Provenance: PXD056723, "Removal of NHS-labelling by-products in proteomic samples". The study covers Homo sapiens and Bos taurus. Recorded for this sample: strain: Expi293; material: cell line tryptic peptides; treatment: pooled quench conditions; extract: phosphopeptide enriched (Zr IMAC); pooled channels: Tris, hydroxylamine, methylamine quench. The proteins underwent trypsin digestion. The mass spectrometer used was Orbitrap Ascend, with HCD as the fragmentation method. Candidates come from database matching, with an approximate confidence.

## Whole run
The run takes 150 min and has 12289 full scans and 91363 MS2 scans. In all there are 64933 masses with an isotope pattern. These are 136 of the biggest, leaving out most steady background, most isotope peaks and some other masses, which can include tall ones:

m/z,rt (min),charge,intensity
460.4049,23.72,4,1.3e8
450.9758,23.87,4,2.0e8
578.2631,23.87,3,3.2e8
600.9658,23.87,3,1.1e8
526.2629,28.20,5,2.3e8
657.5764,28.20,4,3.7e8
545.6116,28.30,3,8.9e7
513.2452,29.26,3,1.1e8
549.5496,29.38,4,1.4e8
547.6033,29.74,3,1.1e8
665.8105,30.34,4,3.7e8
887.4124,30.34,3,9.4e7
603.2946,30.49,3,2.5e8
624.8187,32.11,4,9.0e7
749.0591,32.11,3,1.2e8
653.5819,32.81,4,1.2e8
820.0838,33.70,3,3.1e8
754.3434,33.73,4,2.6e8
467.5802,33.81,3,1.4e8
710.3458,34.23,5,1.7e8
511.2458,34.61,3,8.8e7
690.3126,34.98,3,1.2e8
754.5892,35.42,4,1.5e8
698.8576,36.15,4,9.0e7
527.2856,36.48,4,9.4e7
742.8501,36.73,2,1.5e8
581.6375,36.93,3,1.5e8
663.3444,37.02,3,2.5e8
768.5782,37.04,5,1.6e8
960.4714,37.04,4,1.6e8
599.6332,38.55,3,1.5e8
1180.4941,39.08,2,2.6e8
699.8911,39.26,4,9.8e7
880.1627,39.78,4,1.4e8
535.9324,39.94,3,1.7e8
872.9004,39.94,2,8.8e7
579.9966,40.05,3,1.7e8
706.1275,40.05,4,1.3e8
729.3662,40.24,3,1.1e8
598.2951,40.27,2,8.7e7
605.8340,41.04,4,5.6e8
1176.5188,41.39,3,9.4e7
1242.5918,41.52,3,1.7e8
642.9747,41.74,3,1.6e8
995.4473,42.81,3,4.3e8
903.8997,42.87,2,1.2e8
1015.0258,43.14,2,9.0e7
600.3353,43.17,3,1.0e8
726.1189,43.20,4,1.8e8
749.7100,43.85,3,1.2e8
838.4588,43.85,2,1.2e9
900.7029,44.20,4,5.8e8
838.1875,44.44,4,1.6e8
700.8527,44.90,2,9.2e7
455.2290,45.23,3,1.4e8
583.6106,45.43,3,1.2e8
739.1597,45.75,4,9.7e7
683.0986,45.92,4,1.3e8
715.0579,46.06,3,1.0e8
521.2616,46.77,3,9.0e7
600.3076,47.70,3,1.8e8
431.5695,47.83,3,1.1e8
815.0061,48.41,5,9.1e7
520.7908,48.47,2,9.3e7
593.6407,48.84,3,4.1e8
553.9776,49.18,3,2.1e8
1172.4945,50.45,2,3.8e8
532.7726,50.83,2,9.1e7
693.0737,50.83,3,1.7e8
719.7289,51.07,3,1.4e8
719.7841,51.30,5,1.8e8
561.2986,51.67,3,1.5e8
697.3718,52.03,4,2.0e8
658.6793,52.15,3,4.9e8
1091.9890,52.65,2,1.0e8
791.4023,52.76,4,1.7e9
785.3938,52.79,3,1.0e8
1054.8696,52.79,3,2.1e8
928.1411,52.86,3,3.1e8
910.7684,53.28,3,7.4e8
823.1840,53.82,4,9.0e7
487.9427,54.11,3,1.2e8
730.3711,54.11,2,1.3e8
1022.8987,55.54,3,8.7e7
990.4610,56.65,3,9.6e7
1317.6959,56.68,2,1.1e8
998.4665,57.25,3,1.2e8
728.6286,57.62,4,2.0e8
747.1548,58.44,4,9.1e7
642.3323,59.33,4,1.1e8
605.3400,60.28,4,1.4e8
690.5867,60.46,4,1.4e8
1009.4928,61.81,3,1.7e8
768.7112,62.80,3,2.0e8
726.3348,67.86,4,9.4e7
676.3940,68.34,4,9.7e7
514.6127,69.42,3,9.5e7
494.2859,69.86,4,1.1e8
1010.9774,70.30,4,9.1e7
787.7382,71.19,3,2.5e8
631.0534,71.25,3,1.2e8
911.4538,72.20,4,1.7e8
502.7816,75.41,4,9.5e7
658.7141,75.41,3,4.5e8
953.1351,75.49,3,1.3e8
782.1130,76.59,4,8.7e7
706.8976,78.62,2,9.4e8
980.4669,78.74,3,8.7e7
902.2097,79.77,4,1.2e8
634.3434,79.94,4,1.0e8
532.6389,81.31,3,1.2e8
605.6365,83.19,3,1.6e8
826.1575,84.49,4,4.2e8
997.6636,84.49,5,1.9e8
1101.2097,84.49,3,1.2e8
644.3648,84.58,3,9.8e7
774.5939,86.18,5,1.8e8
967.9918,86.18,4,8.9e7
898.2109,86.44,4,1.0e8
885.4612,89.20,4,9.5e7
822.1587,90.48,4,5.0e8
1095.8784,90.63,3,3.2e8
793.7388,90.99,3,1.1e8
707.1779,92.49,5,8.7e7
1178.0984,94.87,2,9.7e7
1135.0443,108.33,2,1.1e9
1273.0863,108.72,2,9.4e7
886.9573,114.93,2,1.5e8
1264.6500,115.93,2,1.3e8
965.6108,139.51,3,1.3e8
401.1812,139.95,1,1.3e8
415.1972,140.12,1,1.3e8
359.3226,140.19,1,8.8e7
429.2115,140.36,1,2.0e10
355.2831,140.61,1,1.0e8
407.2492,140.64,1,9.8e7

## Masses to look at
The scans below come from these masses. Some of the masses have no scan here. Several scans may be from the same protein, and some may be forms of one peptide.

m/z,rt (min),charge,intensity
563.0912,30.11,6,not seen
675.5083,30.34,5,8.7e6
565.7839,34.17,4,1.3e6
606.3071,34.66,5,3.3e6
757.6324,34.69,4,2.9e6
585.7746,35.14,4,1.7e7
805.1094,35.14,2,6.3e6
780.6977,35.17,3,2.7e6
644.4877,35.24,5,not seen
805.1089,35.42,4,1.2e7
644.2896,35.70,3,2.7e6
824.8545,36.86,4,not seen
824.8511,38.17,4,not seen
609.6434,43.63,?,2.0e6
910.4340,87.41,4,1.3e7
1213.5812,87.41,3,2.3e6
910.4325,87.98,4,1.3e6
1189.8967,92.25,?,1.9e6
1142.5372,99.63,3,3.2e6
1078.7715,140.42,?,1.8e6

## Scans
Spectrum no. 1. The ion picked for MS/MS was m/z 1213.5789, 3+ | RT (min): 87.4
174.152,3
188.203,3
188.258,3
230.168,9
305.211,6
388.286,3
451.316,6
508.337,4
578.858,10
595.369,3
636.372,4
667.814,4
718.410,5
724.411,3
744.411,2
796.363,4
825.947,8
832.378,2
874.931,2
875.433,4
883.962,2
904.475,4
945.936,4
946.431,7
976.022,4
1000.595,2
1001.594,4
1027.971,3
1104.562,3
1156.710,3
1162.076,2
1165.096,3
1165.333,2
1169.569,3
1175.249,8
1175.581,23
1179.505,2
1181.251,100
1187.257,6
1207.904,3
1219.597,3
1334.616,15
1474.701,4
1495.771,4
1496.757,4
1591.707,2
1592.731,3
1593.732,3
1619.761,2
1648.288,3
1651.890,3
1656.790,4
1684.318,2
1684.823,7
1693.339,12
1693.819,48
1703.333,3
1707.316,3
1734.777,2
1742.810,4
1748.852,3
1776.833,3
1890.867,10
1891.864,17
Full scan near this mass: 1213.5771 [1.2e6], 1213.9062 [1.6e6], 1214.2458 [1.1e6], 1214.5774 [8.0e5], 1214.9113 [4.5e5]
Candidate sequences: {"[TMTpro]-GRAEGEWEDQEALDYFS[Phospho]DK[TMTpro]ESGK[TMTpro]": 0.98}
Explained peaks: 451.316: y1+, 508.337: y2+, 595.369: y3+, 724.411: y4+, 1156.710: y5+, 578.858: y5++, 636.372: y6++, 1748.852: y9+, 874.931: y9++, 718.410: b4+, 904.475: b6+, 1219.597: b8+, 1334.616: b9+, 667.814: b9++, 1591.707: b11+, 796.363: b11++, 1890.867: b14+, 945.936: b14++, 744.411: y8-H3PO4++, 825.947: y9-H3PO4++, 1207.904: precursor-NH3+++, 305.211: intact tag, 875.433: y9++ isotope, 946.431: b14++ isotope, 1891.864: b14+ isotope

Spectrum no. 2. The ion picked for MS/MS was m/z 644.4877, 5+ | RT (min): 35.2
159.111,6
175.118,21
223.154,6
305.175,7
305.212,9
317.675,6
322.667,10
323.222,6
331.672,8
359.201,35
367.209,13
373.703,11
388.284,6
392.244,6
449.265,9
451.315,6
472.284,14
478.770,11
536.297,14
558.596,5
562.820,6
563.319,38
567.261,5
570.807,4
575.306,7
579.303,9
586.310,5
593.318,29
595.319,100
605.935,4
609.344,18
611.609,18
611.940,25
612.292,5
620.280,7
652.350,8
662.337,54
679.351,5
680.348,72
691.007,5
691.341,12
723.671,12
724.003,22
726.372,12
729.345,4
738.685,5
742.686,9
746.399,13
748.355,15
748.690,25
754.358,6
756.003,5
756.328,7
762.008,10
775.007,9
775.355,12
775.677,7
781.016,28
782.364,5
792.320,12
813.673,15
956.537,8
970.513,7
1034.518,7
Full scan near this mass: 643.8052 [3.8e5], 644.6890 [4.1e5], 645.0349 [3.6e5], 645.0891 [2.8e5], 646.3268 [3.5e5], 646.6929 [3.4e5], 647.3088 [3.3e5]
Candidate sequences: {"[TMTpro]-SGSGSVGNGSSRYS[Phospho]PSQNS[Phospho]PIHHIPSR at M+2": 0.30, "[TMTpro]-SGSGSVGN[Deamidated]GS[Phospho]SRYSPS[Phospho]QNSPIHHIPSR at M+1": 0.30, "[TMTpro]-SGSGSVGNGSSRYS[Phospho]PS[Phospho]QNSPIHHIPSR at M+2": 0.15, "[TMTpro]-SGSGSVGNGSS[Phospho]RYSPSQNS[Phospho]PIHHIPSR at M+2": 0.05}
Explained peaks (best match): 175.118: y1+, 359.201: y3+, 472.284: y4+, 609.344: y5+, 305.175: y5++, 746.399: y6+, 373.703: y6++, 956.537: y8+, 478.770: y8++, 775.355: y13++, 756.328: y19+++, 392.244: b1+, 449.265: b2+, 536.297: b3+, 593.318: b4+, 680.348: b5+, 726.372: y13-H3PO4++, 575.306: b4-H2O+, 662.337: b5-H2O+, 652.350: a5+, 305.212: intact tag

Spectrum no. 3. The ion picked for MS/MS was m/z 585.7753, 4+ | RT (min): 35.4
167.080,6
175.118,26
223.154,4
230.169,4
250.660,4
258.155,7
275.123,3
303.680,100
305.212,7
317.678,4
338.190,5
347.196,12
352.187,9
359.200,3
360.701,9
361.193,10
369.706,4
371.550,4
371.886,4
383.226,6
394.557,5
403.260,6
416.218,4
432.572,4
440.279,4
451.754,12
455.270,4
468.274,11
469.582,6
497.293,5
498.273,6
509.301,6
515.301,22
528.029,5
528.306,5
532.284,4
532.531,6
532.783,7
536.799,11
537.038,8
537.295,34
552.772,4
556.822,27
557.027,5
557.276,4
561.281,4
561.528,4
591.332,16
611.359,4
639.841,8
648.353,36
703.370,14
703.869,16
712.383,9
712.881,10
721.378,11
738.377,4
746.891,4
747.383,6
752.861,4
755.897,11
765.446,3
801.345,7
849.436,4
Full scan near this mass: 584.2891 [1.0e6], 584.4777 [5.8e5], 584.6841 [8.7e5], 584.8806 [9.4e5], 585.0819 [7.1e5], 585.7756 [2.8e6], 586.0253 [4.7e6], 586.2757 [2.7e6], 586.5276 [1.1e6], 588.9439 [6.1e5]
Candidate sequences: {"[TMTpro]-YS[Phospho]PSQNS[Phospho]PIHHIPSRR": 0.98}
Explained peaks: 175.118: y1+, 515.301: y4+, 258.155: y4++, 765.446: y6+, 383.226: y6++, 451.754: y7++, 556.822: y9++, 371.550: y9+++, 468.274: b1+, 497.293: y4-H2O+, 498.273: y4-NH3+, 611.359: y5-NH3+, 591.332: y10-H3PO4++, 648.353: y11-H3PO4++, 712.383: y12-H3PO4++, 752.861: y12-NH3++, 755.897: y13-H3PO4++, 537.295: b2-H3PO4+, 721.378: b4-H3PO4+, 801.345: b4-H2O+, 849.436: b5-H3PO4+, 440.279: a1+, 561.281: precursor-H3PO4++++, 275.123: int(HH), 305.212: intact tag, 371.886: y9+++ isotope, 561.528: precursor-H3PO4++++ isotope, 712.881: y12-H3PO4++ isotope

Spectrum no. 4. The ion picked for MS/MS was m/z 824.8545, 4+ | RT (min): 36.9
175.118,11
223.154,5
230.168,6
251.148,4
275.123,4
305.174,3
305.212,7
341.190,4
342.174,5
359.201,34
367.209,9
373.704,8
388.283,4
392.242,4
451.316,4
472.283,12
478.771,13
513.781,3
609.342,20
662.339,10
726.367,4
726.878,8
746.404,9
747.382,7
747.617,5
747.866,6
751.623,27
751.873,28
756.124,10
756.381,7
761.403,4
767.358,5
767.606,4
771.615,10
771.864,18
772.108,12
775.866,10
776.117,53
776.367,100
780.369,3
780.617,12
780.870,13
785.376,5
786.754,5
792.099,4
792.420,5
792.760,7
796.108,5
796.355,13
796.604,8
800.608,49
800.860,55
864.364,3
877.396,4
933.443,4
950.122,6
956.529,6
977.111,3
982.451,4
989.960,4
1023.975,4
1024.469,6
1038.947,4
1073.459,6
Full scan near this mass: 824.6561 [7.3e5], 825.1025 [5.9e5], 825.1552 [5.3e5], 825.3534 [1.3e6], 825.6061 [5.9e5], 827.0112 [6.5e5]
Candidate sequences: {"[TMTpro]-SGS[Phospho]GSVGNGSSRYS[Phospho]PSQNS[Phospho]PIHHIPSR": 0.10, "[TMTpro]-SGSGS[Phospho]VGNGSSRYS[Phospho]PSQNS[Phospho]PIHHIPSR": 0.10, "[TMTpro]-SGS[Phospho]GSVGNGSSRYSPS[Phospho]QNS[Phospho]PIHHIPSR": 0.05, "[TMTpro]-SGSGS[Phospho]VGNGSSRYSPS[Phospho]QNS[Phospho]PIHHIPSR": 0.05}
Explained peaks (best match): 175.118: y1+, 359.201: y3+, 472.283: y4+, 609.342: y5+, 305.174: y5++, 746.404: y6+, 373.704: y6++, 956.529: y8+, 478.771: y8++, 392.242: b1+, 341.190: y3-H2O+, 342.174: y3-NH3+, 726.367: y13-H3PO4++, 662.339: b5-H3PO4+, 761.403: b6-H3PO4+, 305.212: intact tag

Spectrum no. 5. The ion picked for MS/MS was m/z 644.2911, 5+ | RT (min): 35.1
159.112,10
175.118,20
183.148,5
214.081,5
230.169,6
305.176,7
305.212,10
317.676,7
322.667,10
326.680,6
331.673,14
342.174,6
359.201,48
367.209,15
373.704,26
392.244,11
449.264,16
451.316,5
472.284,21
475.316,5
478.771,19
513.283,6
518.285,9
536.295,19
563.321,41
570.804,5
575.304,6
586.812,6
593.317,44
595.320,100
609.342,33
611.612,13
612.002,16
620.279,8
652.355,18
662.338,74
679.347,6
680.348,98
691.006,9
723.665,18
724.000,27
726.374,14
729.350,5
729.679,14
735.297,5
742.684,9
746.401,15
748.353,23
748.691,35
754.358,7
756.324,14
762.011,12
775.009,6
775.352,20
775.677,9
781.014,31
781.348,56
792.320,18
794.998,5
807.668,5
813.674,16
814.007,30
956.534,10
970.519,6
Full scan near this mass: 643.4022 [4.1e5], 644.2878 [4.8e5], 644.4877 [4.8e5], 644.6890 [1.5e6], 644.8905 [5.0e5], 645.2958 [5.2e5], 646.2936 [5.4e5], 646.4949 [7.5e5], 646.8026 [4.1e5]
Candidate sequences: {"[TMTpro]-SGSGSVGNGSSRYS[Phospho]PSQNS[Phospho]PIHHIPSR at M+1": 0.60, "[TMTpro]-SGSGSVGNGSS[Phospho]RYSPSQNS[Phospho]PIHHIPSR at M+1": 0.15, "[TMTpro]-SGSGSVGNGS[Phospho]SRYSPSQNS[Phospho]PIHHIPSR at M+1": 0.15}
Explained peaks (best match): 175.118: y1+, 359.201: y3+, 472.284: y4+, 609.342: y5+, 305.176: y5++, 746.401: y6+, 373.704: y6++, 956.534: y8+, 478.771: y8++, 756.324: y19+++, 392.244: b1+, 449.264: b2+, 536.295: b3+, 593.317: b4+, 680.348: b5+, 342.174: y3-NH3+, 513.283: y9-H3PO4++, 726.374: y13-H3PO4++, 518.285: b3-H2O+, 575.304: b4-H2O+, 662.338: b5-H2O+, 652.355: a5+, 305.212: intact tag

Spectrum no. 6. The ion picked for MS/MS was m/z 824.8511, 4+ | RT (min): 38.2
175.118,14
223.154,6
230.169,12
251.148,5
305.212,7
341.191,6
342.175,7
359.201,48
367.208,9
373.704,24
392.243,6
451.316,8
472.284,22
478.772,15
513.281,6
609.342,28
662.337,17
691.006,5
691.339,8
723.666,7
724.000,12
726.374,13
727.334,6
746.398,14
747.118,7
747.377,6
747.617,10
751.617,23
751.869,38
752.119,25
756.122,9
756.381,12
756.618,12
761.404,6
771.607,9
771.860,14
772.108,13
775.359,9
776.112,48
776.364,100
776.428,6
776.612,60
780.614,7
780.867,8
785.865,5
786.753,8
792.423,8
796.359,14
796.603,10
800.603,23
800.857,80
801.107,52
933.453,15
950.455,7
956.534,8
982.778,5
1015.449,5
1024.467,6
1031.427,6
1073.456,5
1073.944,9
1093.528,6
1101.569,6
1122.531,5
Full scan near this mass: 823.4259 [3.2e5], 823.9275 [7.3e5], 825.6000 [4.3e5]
Candidate sequences: {"[TMTpro]-SGSGS[Phospho]VGNGSSRYS[Phospho]PSQNS[Phospho]PIHHIPSR": 0.20, "[TMTpro]-SGS[Phospho]GSVGNGSSRYS[Phospho]PSQNS[Phospho]PIHHIPSR": 0.15, "[TMTpro]-SGSGSVGNGS[Phospho]SRYS[Phospho]PSQNS[Phospho]PIHHIPSR": 0.10, "[TMTpro]-SGSGSVGNGSS[Phospho]RYS[Phospho]PSQNS[Phospho]PIHHIPSR": 0.10}
Explained peaks (best match): 175.118: y1+, 359.201: y3+, 472.284: y4+, 609.342: y5+, 746.398: y6+, 373.704: y6++, 956.534: y8+, 478.772: y8++, 775.359: y13++, 392.243: b1+, 341.191: y3-H2O+, 342.175: y3-NH3+, 513.281: y9-H3PO4++, 726.374: y13-H3PO4++, 662.337: b5-H3PO4+, 761.404: b6-H3PO4+, 305.212: intact tag

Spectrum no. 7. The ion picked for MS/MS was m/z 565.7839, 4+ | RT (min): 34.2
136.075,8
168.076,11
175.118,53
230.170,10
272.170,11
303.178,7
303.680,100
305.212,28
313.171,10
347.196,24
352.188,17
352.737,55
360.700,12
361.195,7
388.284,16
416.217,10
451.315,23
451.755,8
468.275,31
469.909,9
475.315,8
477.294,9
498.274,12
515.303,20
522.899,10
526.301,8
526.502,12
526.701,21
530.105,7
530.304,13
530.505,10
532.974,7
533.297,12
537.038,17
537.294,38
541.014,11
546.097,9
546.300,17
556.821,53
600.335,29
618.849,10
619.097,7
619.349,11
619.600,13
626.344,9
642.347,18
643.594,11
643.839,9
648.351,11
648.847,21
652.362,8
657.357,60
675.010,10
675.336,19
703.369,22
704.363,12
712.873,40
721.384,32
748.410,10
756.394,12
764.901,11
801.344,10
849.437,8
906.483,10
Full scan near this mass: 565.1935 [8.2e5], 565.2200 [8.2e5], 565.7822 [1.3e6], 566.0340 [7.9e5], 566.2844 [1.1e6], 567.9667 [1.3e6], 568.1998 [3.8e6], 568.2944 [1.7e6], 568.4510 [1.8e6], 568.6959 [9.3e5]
Compared with scan 3, this peptide measures about 79.97 Da lighter. The peaks in common include that scan's b1+, y1+, y4+, y7++ and y9++.
Candidate sequences: {"[TMTpro]-YS[Phospho]PSQNSPIHHIPSRR": 0.98}
Explained peaks: 175.118: y1+, 515.303: y4+, 451.755: y7++, 556.821: y9++, 600.335: y10++, 657.357: y11++, 721.384: y12++, 764.901: y13++, 468.275: b1+, 498.274: y4-NH3+, 748.410: y6-NH3+, 648.351: y11-H2O++, 648.847: y11-NH3++, 712.873: y12-NH3++, 756.394: y13-NH3++, 537.294: b2-H3PO4+, 801.344: b4-H2O+, 849.437: b5-H3PO4+, 136.075: imm Y, 305.212: intact tag

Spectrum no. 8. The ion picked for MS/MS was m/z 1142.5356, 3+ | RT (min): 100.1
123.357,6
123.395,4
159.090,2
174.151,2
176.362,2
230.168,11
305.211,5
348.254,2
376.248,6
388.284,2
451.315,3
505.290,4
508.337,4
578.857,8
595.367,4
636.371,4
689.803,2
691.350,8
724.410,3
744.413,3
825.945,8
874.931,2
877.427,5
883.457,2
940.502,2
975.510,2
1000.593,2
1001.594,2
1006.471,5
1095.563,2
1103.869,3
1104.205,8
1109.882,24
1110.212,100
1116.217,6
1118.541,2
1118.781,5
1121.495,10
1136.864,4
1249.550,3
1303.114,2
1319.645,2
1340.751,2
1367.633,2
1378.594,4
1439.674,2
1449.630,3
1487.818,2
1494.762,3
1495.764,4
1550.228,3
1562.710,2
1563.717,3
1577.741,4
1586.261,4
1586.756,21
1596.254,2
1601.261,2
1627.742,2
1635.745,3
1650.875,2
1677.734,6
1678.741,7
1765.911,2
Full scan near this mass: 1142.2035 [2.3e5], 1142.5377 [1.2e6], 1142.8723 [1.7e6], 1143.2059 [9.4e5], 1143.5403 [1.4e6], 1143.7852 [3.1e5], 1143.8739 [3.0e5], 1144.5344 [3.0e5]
Against scan 1, this peptide measures about 213.13 Da lighter. Shared peaks include that scan's y1+, y2+, y3+, y4+, y5++, y6++ and y9++. Moved by the same mass: that scan's b4+ to 505.290 (b2+ here), b6+ to 691.350 (b4+ here), b8+ to 1006.471 (b6+ here), b9+ to 1121.495 (b7+ here), b11+ to 1378.594 (b9+ here).
Candidate sequences: {"[TMTpro]-AEGEWEDQEALDYFS[Phospho]DK[TMTpro]ESGK[TMTpro]": 0.99}
Explained peaks: 451.315: y1+, 508.337: y2+, 595.367: y3+, 724.410: y4+, 578.857: y5++, 636.371: y6++, 874.931: y9++, 376.248: b1+, 505.290: b2+, 691.350: b4+, 877.427: b5+, 1006.471: b6+, 1121.495: b7+, 1249.550: b8+, 1378.594: b9+, 1449.630: b10+, 1562.710: b11+, 1677.734: b12+, 1340.751: y7-H3PO4+, 1487.818: y8-H3PO4+, 744.413: y8-H3PO4++, 1650.875: y9-H3PO4+, 825.945: y9-H3PO4++, 1765.911: y10-H3PO4+, 883.457: y10-H3PO4++, 975.510: y12-H3PO4++, 348.254: a1+, 1109.882: precursor-H3PO4+++, 1136.864: precursor-NH3+++, 159.090: imm W, 305.211: intact tag, 1563.717: b11+ isotope, 1678.741: b12+ isotope

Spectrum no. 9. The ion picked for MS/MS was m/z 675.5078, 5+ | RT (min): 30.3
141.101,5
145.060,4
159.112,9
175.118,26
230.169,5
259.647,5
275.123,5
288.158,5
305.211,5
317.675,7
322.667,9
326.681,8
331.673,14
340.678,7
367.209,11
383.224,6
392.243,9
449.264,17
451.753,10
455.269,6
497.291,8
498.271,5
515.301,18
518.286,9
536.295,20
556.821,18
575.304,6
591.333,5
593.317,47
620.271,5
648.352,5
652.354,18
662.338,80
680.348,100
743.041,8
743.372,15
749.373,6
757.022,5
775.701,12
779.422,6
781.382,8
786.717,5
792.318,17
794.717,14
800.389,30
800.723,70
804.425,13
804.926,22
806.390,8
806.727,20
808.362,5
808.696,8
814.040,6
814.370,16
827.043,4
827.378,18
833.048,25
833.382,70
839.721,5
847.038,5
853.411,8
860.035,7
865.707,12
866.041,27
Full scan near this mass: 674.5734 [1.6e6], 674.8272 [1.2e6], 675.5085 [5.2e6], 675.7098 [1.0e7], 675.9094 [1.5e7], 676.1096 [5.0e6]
Candidate sequences: {"[TMTpro]-SGSGSVGNGSSRYS[Phospho]PSQNS[Phospho]PIHHIPSRR at M+1": 0.75, "[TMTpro]-SGSGSVGNGS[Phospho]SRYSPSQNS[Phospho]PIHHIPSRR at M+1": 0.10, "[TMTpro]-SGSGSVGNGSS[Phospho]RYSPSQNS[Phospho]PIHHIPSRR at M+1": 0.10}
Explained peaks (best match): 175.118: y1+, 515.301: y4+, 383.224: y6++, 451.753: y7++, 556.821: y9++, 853.411: y14++, 808.362: y20+++, 392.243: b1+, 449.264: b2+, 536.295: b3+, 593.317: b4+, 680.348: b5+, 779.422: b6+, 497.291: y4-H2O+, 498.271: y4-NH3+, 591.333: y10-H3PO4++, 648.352: y11-H3PO4++, 804.425: y14-H3PO4++, 518.286: b3-H2O+, 575.304: b4-H2O+, 662.338: b5-H2O+, 652.354: a5+, 145.060: int(GS), 275.123: int(HH), 305.211: intact tag, 804.926: y14-H3PO4++ isotope, 808.696: y20+++ isotope

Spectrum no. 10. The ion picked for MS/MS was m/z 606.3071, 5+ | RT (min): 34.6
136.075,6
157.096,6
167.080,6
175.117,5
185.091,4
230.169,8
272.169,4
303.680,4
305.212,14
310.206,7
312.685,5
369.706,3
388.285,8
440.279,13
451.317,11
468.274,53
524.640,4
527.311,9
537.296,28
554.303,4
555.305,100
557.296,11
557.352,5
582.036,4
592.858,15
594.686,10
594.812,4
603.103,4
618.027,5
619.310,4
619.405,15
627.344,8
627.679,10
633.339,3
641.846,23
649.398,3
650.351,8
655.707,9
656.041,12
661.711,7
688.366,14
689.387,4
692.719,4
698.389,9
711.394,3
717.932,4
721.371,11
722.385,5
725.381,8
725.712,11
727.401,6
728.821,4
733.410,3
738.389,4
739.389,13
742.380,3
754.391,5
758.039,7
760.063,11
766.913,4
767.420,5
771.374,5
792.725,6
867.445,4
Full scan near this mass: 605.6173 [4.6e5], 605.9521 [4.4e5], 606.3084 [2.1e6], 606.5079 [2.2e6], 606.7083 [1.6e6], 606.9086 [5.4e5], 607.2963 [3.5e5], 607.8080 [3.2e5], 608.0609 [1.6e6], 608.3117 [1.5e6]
Candidate sequences: {"[TMTpro]-YSPSQNS[Phospho]PIHHIPSRRS[Phospho]PAK[TMTpro]": 0.85, "[TMTpro]-YSPSQNS[Phospho]PIHHIPS[Phospho]RRSPAK[TMTpro]": 0.15}
Explained peaks (best match): 451.317: y1+, 619.405: y3+, 310.206: y3++, 641.846: y8++, 698.389: y9++, 766.913: y10++, 557.296: y11+++, 627.344: y13+++, 792.725: y17+++, 468.274: b1+, 555.305: b2+, 739.389: b4+, 867.445: b5+, 592.858: y8-H3PO4++, 633.339: y8-NH3++, 649.398: y9-H3PO4++, 689.387: y9-H2O++, 717.932: y10-H3PO4++, 537.296: b2-H2O+, 440.279: a1+, 527.311: a2+, 711.394: a4+, 157.096: int(SP-CO), 167.080: int(SP-H2O), 185.091: int(SP), 136.075: imm Y, 305.212: intact tag, 627.679: y13+++ isotope, 767.420: y10++ isotope

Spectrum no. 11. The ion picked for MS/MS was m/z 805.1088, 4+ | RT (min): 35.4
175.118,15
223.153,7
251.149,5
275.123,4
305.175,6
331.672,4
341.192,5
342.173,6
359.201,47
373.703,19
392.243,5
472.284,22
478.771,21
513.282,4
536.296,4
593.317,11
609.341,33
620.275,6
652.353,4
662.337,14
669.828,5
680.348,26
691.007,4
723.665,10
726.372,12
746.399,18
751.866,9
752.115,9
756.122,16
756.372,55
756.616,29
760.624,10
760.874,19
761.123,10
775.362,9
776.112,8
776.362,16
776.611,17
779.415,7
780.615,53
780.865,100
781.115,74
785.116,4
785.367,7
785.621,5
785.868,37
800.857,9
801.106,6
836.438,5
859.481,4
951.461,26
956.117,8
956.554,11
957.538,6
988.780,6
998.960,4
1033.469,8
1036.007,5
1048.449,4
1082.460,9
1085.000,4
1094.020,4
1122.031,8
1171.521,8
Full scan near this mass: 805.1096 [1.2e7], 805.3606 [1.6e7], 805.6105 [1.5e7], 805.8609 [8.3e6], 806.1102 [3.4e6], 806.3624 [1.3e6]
Candidate sequences: {"[TMTpro]-SGSGSVGN[Deamidated]GS[Phospho]SRYSPS[Phospho]QNSPIHHIPSR": 0.40, "[TMTpro]-SGSGSVGNGSSRYS[Phospho]PSQNS[Phospho]PIHHIPSR at M+1": 0.35, "[TMTpro]-SGSGSVGNGSS[Phospho]RYSPSQNS[Phospho]PIHHIPSR at M+1": 0.05, "[TMTpro]-SGSGSVGNGS[Phospho]SRYSPSQNS[Phospho]PIHHIPSR at M+1": 0.05}
Explained peaks (best match): 175.118: y1+, 359.201: y3+, 472.284: y4+, 609.341: y5+, 305.175: y5++, 746.399: y6+, 373.703: y6++, 859.481: y7+, 478.771: y8++, 775.362: y13++, 392.243: b1+, 536.296: b3+, 593.317: b4+, 680.348: b5+, 779.415: b6+, 836.438: b7+, 951.461: b8+, 341.192: y3-H2O+, 342.173: y3-NH3+, 513.282: y9-H2O++, 726.372: y13-H3PO4++, 1085.000: y19-H3PO4++, 662.337: b5-H2O+, 785.868: b14-H3PO4++, 1082.460: b19-H3PO4++, 652.353: a5+, 780.615: precursor-H3PO4++++, 800.857: precursor-NH3++++, 223.153: int(IH-CO), 251.149: int(IH), 275.123: int(HH), 780.865: precursor-H3PO4++++ isotope, 781.115: precursor-H3PO4++++ 2nd isotope, 801.106: precursor-NH3++++ isotope

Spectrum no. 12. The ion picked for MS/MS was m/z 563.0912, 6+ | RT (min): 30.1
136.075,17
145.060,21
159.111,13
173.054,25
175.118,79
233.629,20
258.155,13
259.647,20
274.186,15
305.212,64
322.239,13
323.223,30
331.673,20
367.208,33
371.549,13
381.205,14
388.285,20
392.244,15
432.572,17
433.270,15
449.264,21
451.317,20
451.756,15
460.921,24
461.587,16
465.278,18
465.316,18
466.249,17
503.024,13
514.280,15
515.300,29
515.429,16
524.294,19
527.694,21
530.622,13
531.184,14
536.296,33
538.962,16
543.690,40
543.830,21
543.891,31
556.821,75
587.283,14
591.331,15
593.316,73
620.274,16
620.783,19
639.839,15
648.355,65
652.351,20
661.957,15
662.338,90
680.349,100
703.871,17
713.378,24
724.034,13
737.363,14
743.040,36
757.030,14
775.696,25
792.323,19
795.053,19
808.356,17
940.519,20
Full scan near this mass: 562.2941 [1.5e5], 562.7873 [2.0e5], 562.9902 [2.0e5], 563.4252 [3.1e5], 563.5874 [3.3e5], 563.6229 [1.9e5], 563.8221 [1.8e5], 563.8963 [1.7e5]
Candidate sequences: {"[TMTpro]-SGSGSVGNGSSRYS[Phospho]PSQNS[Phospho]PIHHIPSRR at M+1": 0.35, "[TMTpro]-SGSGSVGNGS[Phospho]SRYSPSQNS[Phospho]PIHHIPSRR at M+1": 0.15, "[TMTpro]-SGSGSVGNGSS[Phospho]RYSPSQNS[Phospho]PIHHIPSRR at M+1": 0.15, "[TMTpro]-SGSGSVGNGSSRYSPS[Phospho]QNS[Phospho]PIHHIPSRR at M+1": 0.10}
Explained peaks (best match): 175.118: y1+, 515.300: y4+, 258.155: y4++, 451.756: y7++, 556.821: y9++, 371.549: y9+++, 808.356: y20+++, 392.244: b1+, 449.264: b2+, 536.296: b3+, 593.316: b4+, 680.349: b5+, 591.331: y10-H3PO4++, 648.355: y11-H3PO4++, 662.338: b5-H2O+, 652.351: a5+, 145.060: int(GS), 136.075: imm Y, 305.212: intact tag

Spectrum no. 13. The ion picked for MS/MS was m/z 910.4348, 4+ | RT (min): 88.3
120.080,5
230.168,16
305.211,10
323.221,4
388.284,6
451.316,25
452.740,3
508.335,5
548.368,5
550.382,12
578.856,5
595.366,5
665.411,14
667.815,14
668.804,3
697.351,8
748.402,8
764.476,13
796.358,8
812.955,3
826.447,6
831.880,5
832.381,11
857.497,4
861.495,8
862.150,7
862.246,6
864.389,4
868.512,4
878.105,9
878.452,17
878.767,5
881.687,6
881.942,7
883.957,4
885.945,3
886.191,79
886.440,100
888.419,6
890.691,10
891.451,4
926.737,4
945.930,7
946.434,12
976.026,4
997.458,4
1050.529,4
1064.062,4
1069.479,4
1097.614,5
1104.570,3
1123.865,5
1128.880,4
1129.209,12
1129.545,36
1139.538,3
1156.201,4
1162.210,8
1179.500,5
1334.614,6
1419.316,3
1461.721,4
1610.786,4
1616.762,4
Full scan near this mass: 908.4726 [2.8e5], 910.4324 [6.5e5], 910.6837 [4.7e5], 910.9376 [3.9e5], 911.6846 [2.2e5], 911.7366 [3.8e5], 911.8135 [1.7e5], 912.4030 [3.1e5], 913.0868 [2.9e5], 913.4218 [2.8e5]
Same neutral mass as scan 1, in a different charge state. Recurring here: scan 1's b9+, b9++, b11++, b14++, y1+, y2+, y3+ and y5++.
Candidate sequences: {"[TMTpro]-GRAEGEWEDQEALDYFS[Phospho]DK[TMTpro]ESGK[TMTpro]": 0.65, "[TMTpro]-GRAEGEWEDQEALDY[Phospho]FSDK[TMTpro]ESGK[TMTpro]": 0.20}
Explained peaks (best match): 451.316: y1+, 508.335: y2+, 595.366: y3+, 578.856: y5++, 452.740: b6++, 1334.614: b9+, 667.815: b9++, 796.358: b11++, 831.880: b12++, 888.419: b13++, 945.930: b14++, 885.945: precursor-H3PO4++++, 120.080: imm F, 305.211: intact tag, 946.434: b14++ isotope

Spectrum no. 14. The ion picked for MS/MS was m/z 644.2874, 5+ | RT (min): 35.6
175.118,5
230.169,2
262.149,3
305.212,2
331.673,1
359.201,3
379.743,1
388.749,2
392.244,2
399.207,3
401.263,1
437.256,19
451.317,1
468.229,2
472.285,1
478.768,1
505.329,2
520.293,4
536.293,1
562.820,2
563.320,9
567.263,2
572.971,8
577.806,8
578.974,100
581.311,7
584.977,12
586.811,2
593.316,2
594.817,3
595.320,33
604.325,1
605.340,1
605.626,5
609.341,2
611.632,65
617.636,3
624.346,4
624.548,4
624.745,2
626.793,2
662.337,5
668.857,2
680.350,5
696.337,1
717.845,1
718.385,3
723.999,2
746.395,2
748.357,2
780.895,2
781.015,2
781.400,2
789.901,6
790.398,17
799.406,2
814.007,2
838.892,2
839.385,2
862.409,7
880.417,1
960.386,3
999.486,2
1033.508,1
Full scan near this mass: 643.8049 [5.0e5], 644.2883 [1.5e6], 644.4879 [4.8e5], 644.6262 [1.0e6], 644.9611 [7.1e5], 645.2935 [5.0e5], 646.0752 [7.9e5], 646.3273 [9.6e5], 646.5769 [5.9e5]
Candidate sequences: {"[TMTpro]-SGSGSVGN[Deamidated]GS[Phospho]SRYSPSQNS[Phospho]PIHHIPSR": 0.40, "[TMTpro]-SGSGSVGNGSSRYS[Phospho]PSQNS[Phospho]PIHHIPSR at M+1": 0.10}
Explained peaks (best match): 175.118: y1+, 262.149: y2+, 359.201: y3+, 472.285: y4+, 609.341: y5+, 746.395: y6+, 478.768: y8++, 392.244: b1+, 536.293: b3+, 593.316: b4+, 680.350: b5+, 662.337: b5-H2O+, 305.212: intact tag

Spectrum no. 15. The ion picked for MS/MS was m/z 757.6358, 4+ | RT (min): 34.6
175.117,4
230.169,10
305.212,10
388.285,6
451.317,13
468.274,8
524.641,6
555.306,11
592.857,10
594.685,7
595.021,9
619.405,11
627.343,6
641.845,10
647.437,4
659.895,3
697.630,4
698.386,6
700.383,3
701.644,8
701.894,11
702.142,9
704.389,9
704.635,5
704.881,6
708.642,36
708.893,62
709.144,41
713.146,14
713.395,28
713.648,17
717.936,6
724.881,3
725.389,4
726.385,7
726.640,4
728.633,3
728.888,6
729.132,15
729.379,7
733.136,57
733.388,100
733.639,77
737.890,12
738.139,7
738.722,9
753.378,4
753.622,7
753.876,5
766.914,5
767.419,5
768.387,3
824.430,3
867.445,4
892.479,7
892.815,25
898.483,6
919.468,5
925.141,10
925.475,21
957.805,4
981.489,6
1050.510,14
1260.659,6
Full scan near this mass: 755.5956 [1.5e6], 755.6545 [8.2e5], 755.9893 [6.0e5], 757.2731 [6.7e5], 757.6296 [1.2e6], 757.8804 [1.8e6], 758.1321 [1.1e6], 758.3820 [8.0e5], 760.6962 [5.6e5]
Same neutral mass as scan 10, at another charge and at about the same time. Recurring here: scan 10's b2+, b5+, y1+, y3+, y8++, y9++, y10++ and y13+++.
Candidate sequences: {"[TMTpro]-YSPSQNS[Phospho]PIHHIPSRRS[Phospho]PAK[TMTpro]": 0.85, "[TMTpro]-YSPSQNS[Phospho]PIHHIPS[Phospho]RRSPAK[TMTpro]": 0.15}
Explained peaks (best match): 451.317: y1+, 619.405: y3+, 641.845: y8++, 698.386: y9++, 766.914: y10++, 627.343: y13+++, 468.274: b1+, 555.306: b2+, 867.445: b5+, 981.489: b6+, 768.387: y4-H2O+, 925.475: y5-NH3+, 592.857: y8-H3PO4++, 717.936: y10-H3PO4++, 1050.510: b7-H3PO4+, 824.430: b12-H3PO4++, 733.136: precursor-H3PO4++++, 753.378: precursor-NH3++++, 305.212: intact tag, 733.388: precursor-H3PO4++++ isotope, 733.639: precursor-H3PO4++++ 2nd isotope, 753.622: precursor-NH3++++ isotope, 753.876: precursor-NH3++++ 2nd isotope, 767.419: y10++ isotope

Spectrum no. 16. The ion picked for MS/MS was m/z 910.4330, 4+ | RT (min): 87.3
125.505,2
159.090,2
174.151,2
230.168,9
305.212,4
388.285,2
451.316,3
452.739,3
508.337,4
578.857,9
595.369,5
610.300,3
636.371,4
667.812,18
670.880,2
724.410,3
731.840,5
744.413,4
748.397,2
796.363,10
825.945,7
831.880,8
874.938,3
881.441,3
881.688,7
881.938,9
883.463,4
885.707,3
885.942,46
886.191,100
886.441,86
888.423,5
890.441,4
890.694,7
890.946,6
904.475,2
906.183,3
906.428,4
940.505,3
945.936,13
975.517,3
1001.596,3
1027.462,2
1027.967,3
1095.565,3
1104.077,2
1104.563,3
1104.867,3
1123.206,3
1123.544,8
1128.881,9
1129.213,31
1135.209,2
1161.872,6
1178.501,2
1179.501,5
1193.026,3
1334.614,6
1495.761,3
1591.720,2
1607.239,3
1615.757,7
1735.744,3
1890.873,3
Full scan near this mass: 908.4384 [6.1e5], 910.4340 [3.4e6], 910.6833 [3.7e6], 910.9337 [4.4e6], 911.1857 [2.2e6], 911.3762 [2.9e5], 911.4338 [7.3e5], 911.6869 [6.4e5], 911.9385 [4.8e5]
The same neutral mass as scan 1, in a different charge state and at about the same time. Shared peaks include that scan's b14++, y1+, y2+, y3+, y4+, y5++, y6++ and y9++.
Candidate sequences: {"[TMTpro]-GRAEGEWEDQEALDYFS[Phospho]DK[TMTpro]ESGK[TMTpro]": 0.99}
Explained peaks: 451.316: y1+, 508.337: y2+, 595.369: y3+, 724.410: y4+, 578.857: y5++, 636.371: y6++, 874.938: y9++, 904.475: b6+, 452.739: b6++, 610.300: b8++, 1334.614: b9+, 667.812: b9++, 731.840: b10++, 1591.720: b11+, 796.363: b11++, 831.880: b12++, 888.423: b13++, 1890.873: b14+, 945.936: b14++, 1027.462: b15++, 670.880: y7-H3PO4++, 744.413: y8-H3PO4++, 825.945: y9-H3PO4++, 883.463: y10-H3PO4++, 975.517: y12-H3PO4++, 1104.077: y14-H3PO4++, 1193.026: b18-H3PO4++, 885.942: precursor-H3PO4++++, 906.183: precursor-NH3++++, 159.090: imm W, 305.212: intact tag, 886.191: precursor-H3PO4++++ isotope, 886.441: precursor-H3PO4++++ 2nd isotope, 906.428: precursor-NH3++++ isotope, 1027.967: b15++ isotope

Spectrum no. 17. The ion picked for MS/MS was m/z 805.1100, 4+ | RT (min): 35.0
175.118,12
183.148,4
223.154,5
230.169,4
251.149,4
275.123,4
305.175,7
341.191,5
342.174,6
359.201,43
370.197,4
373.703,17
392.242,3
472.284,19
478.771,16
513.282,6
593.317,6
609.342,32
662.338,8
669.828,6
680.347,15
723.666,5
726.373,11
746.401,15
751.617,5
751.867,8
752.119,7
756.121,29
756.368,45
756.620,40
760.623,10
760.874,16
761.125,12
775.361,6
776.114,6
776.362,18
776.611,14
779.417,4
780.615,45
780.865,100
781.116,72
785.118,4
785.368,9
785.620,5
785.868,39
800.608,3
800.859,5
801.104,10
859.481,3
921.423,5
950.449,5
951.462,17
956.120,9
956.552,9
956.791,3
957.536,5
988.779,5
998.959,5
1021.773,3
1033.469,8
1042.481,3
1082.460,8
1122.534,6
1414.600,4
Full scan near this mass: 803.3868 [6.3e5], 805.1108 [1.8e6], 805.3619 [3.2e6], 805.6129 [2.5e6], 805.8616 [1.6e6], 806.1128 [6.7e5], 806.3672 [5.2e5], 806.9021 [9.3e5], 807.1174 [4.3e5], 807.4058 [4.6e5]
Candidate sequences: {"[TMTpro]-SGSGSVGN[Deamidated]GSS[Phospho]RYSPS[Phospho]QNSPIHHIPSR": 0.35, "[TMTpro]-SGSGSVGNGSSRYS[Phospho]PSQNS[Phospho]PIHHIPSR at M+1": 0.35, "[TMTpro]-SGSGSVGNGS[Phospho]SRYSPSQNS[Phospho]PIHHIPSR at M+1": 0.05, "[TMTpro]-SGSGSVGNGSS[Phospho]RYSPSQNS[Phospho]PIHHIPSR at M+1": 0.05}
Explained peaks (best match): 175.118: y1+, 359.201: y3+, 472.284: y4+, 609.342: y5+, 305.175: y5++, 746.401: y6+, 373.703: y6++, 859.481: y7+, 478.771: y8++, 775.361: y13++, 392.242: b1+, 593.317: b4+, 680.347: b5+, 779.417: b6+, 951.462: b8+, 341.191: y3-H2O+, 342.174: y3-NH3+, 513.282: y9-H2O++, 726.373: y13-H3PO4++, 662.338: b5-H2O+, 785.868: b14-H3PO4++, 1082.460: b19-H3PO4++, 780.615: precursor-H3PO4++++, 800.608: precursor-H2O++++, 800.859: precursor-NH3++++, 223.154: int(IH-CO), 251.149: int(IH), 275.123: int(HH), 780.865: precursor-H3PO4++++ isotope, 781.116: precursor-H3PO4++++ 2nd isotope, 801.104: precursor-NH3++++ isotope

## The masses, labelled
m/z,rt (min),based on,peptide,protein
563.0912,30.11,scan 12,[TMTpro]-SGSGSVGNGSSRYS[Phospho]PSQNS[Phospho]PIHHIPSRR at M+1 (only a guess),"BCLAF1, if the peptide is right"
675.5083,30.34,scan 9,[TMTpro]-SGSGSVGNGSSRYS[Phospho]PSQNS[Phospho]PIHHIPSRR at M+1 (site uncertain),BCLAF1
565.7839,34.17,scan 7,[TMTpro]-YS[Phospho]PSQNSPIHHIPSRR,BCLAF1
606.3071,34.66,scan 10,[TMTpro]-YSPSQNS[Phospho]PIHHIPSRRS[Phospho]PAK[TMTpro] (site uncertain),BCLAF1
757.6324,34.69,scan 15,[TMTpro]-YSPSQNS[Phospho]PIHHIPSRRS[Phospho]PAK[TMTpro] (site uncertain),BCLAF1
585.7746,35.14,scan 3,[TMTpro]-YS[Phospho]PSQNS[Phospho]PIHHIPSRR,BCLAF1
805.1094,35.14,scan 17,[TMTpro]-SGSGSVGN[Deamidated]GSS[Phospho]RYSPS[Phospho]QNSPIHHIPSR (modification uncertain),BCLAF1
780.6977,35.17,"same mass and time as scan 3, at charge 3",[TMTpro]-YS[Phospho]PSQNS[Phospho]PIHHIPSRR,BCLAF1
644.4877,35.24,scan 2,[TMTpro]-SGSGSVGNGSSRYS[Phospho]PSQNS[Phospho]PIHHIPSR at M+2 (modification uncertain),BCLAF1
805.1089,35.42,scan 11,[TMTpro]-SGSGSVGN[Deamidated]GS[Phospho]SRYSPS[Phospho]QNSPIHHIPSR (modification uncertain),BCLAF1
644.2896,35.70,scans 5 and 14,[TMTpro]-SGSGSVGNGSSRYS[Phospho]PSQNS[Phospho]PIHHIPSR at M+1 (site uncertain),BCLAF1
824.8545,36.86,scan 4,[TMTpro]-SGS[Phospho]GSVGNGSSRYS[Phospho]PSQNS[Phospho]PIHHIPSR (only a guess),"BCLAF1, if the peptide is right"
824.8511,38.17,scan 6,[TMTpro]-SGSGS[Phospho]VGNGSSRYS[Phospho]PSQNS[Phospho]PIHHIPSR (only a guess),"BCLAF1, if the peptide is right"
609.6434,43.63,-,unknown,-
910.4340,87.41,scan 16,[TMTpro]-GRAEGEWEDQEALDYFS[Phospho]DK[TMTpro]ESGK[TMTpro],BCLAF1
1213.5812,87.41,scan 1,[TMTpro]-GRAEGEWEDQEALDYFS[Phospho]DK[TMTpro]ESGK[TMTpro],BCLAF1
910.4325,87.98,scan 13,[TMTpro]-GRAEGEWEDQEALDYFS[Phospho]DK[TMTpro]ESGK[TMTpro] (site uncertain),BCLAF1
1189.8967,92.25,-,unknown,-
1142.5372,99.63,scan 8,[TMTpro]-AEGEWEDQEALDYFS[Phospho]DK[TMTpro]ESGK[TMTpro],BCLAF1
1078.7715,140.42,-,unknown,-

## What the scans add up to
- Scans 1, 2, 3, 5, 7, 8, 9, 10, 11, 13, 15, 16 and 17: 6 peptides of Bcl-2-associated transcription factor 1 (BCLAF1, Q9NYF8). These scans cover residues 272-303 and 369-391 of its 920 residues. Scans 4, 6, 12 and 14 may belong here too.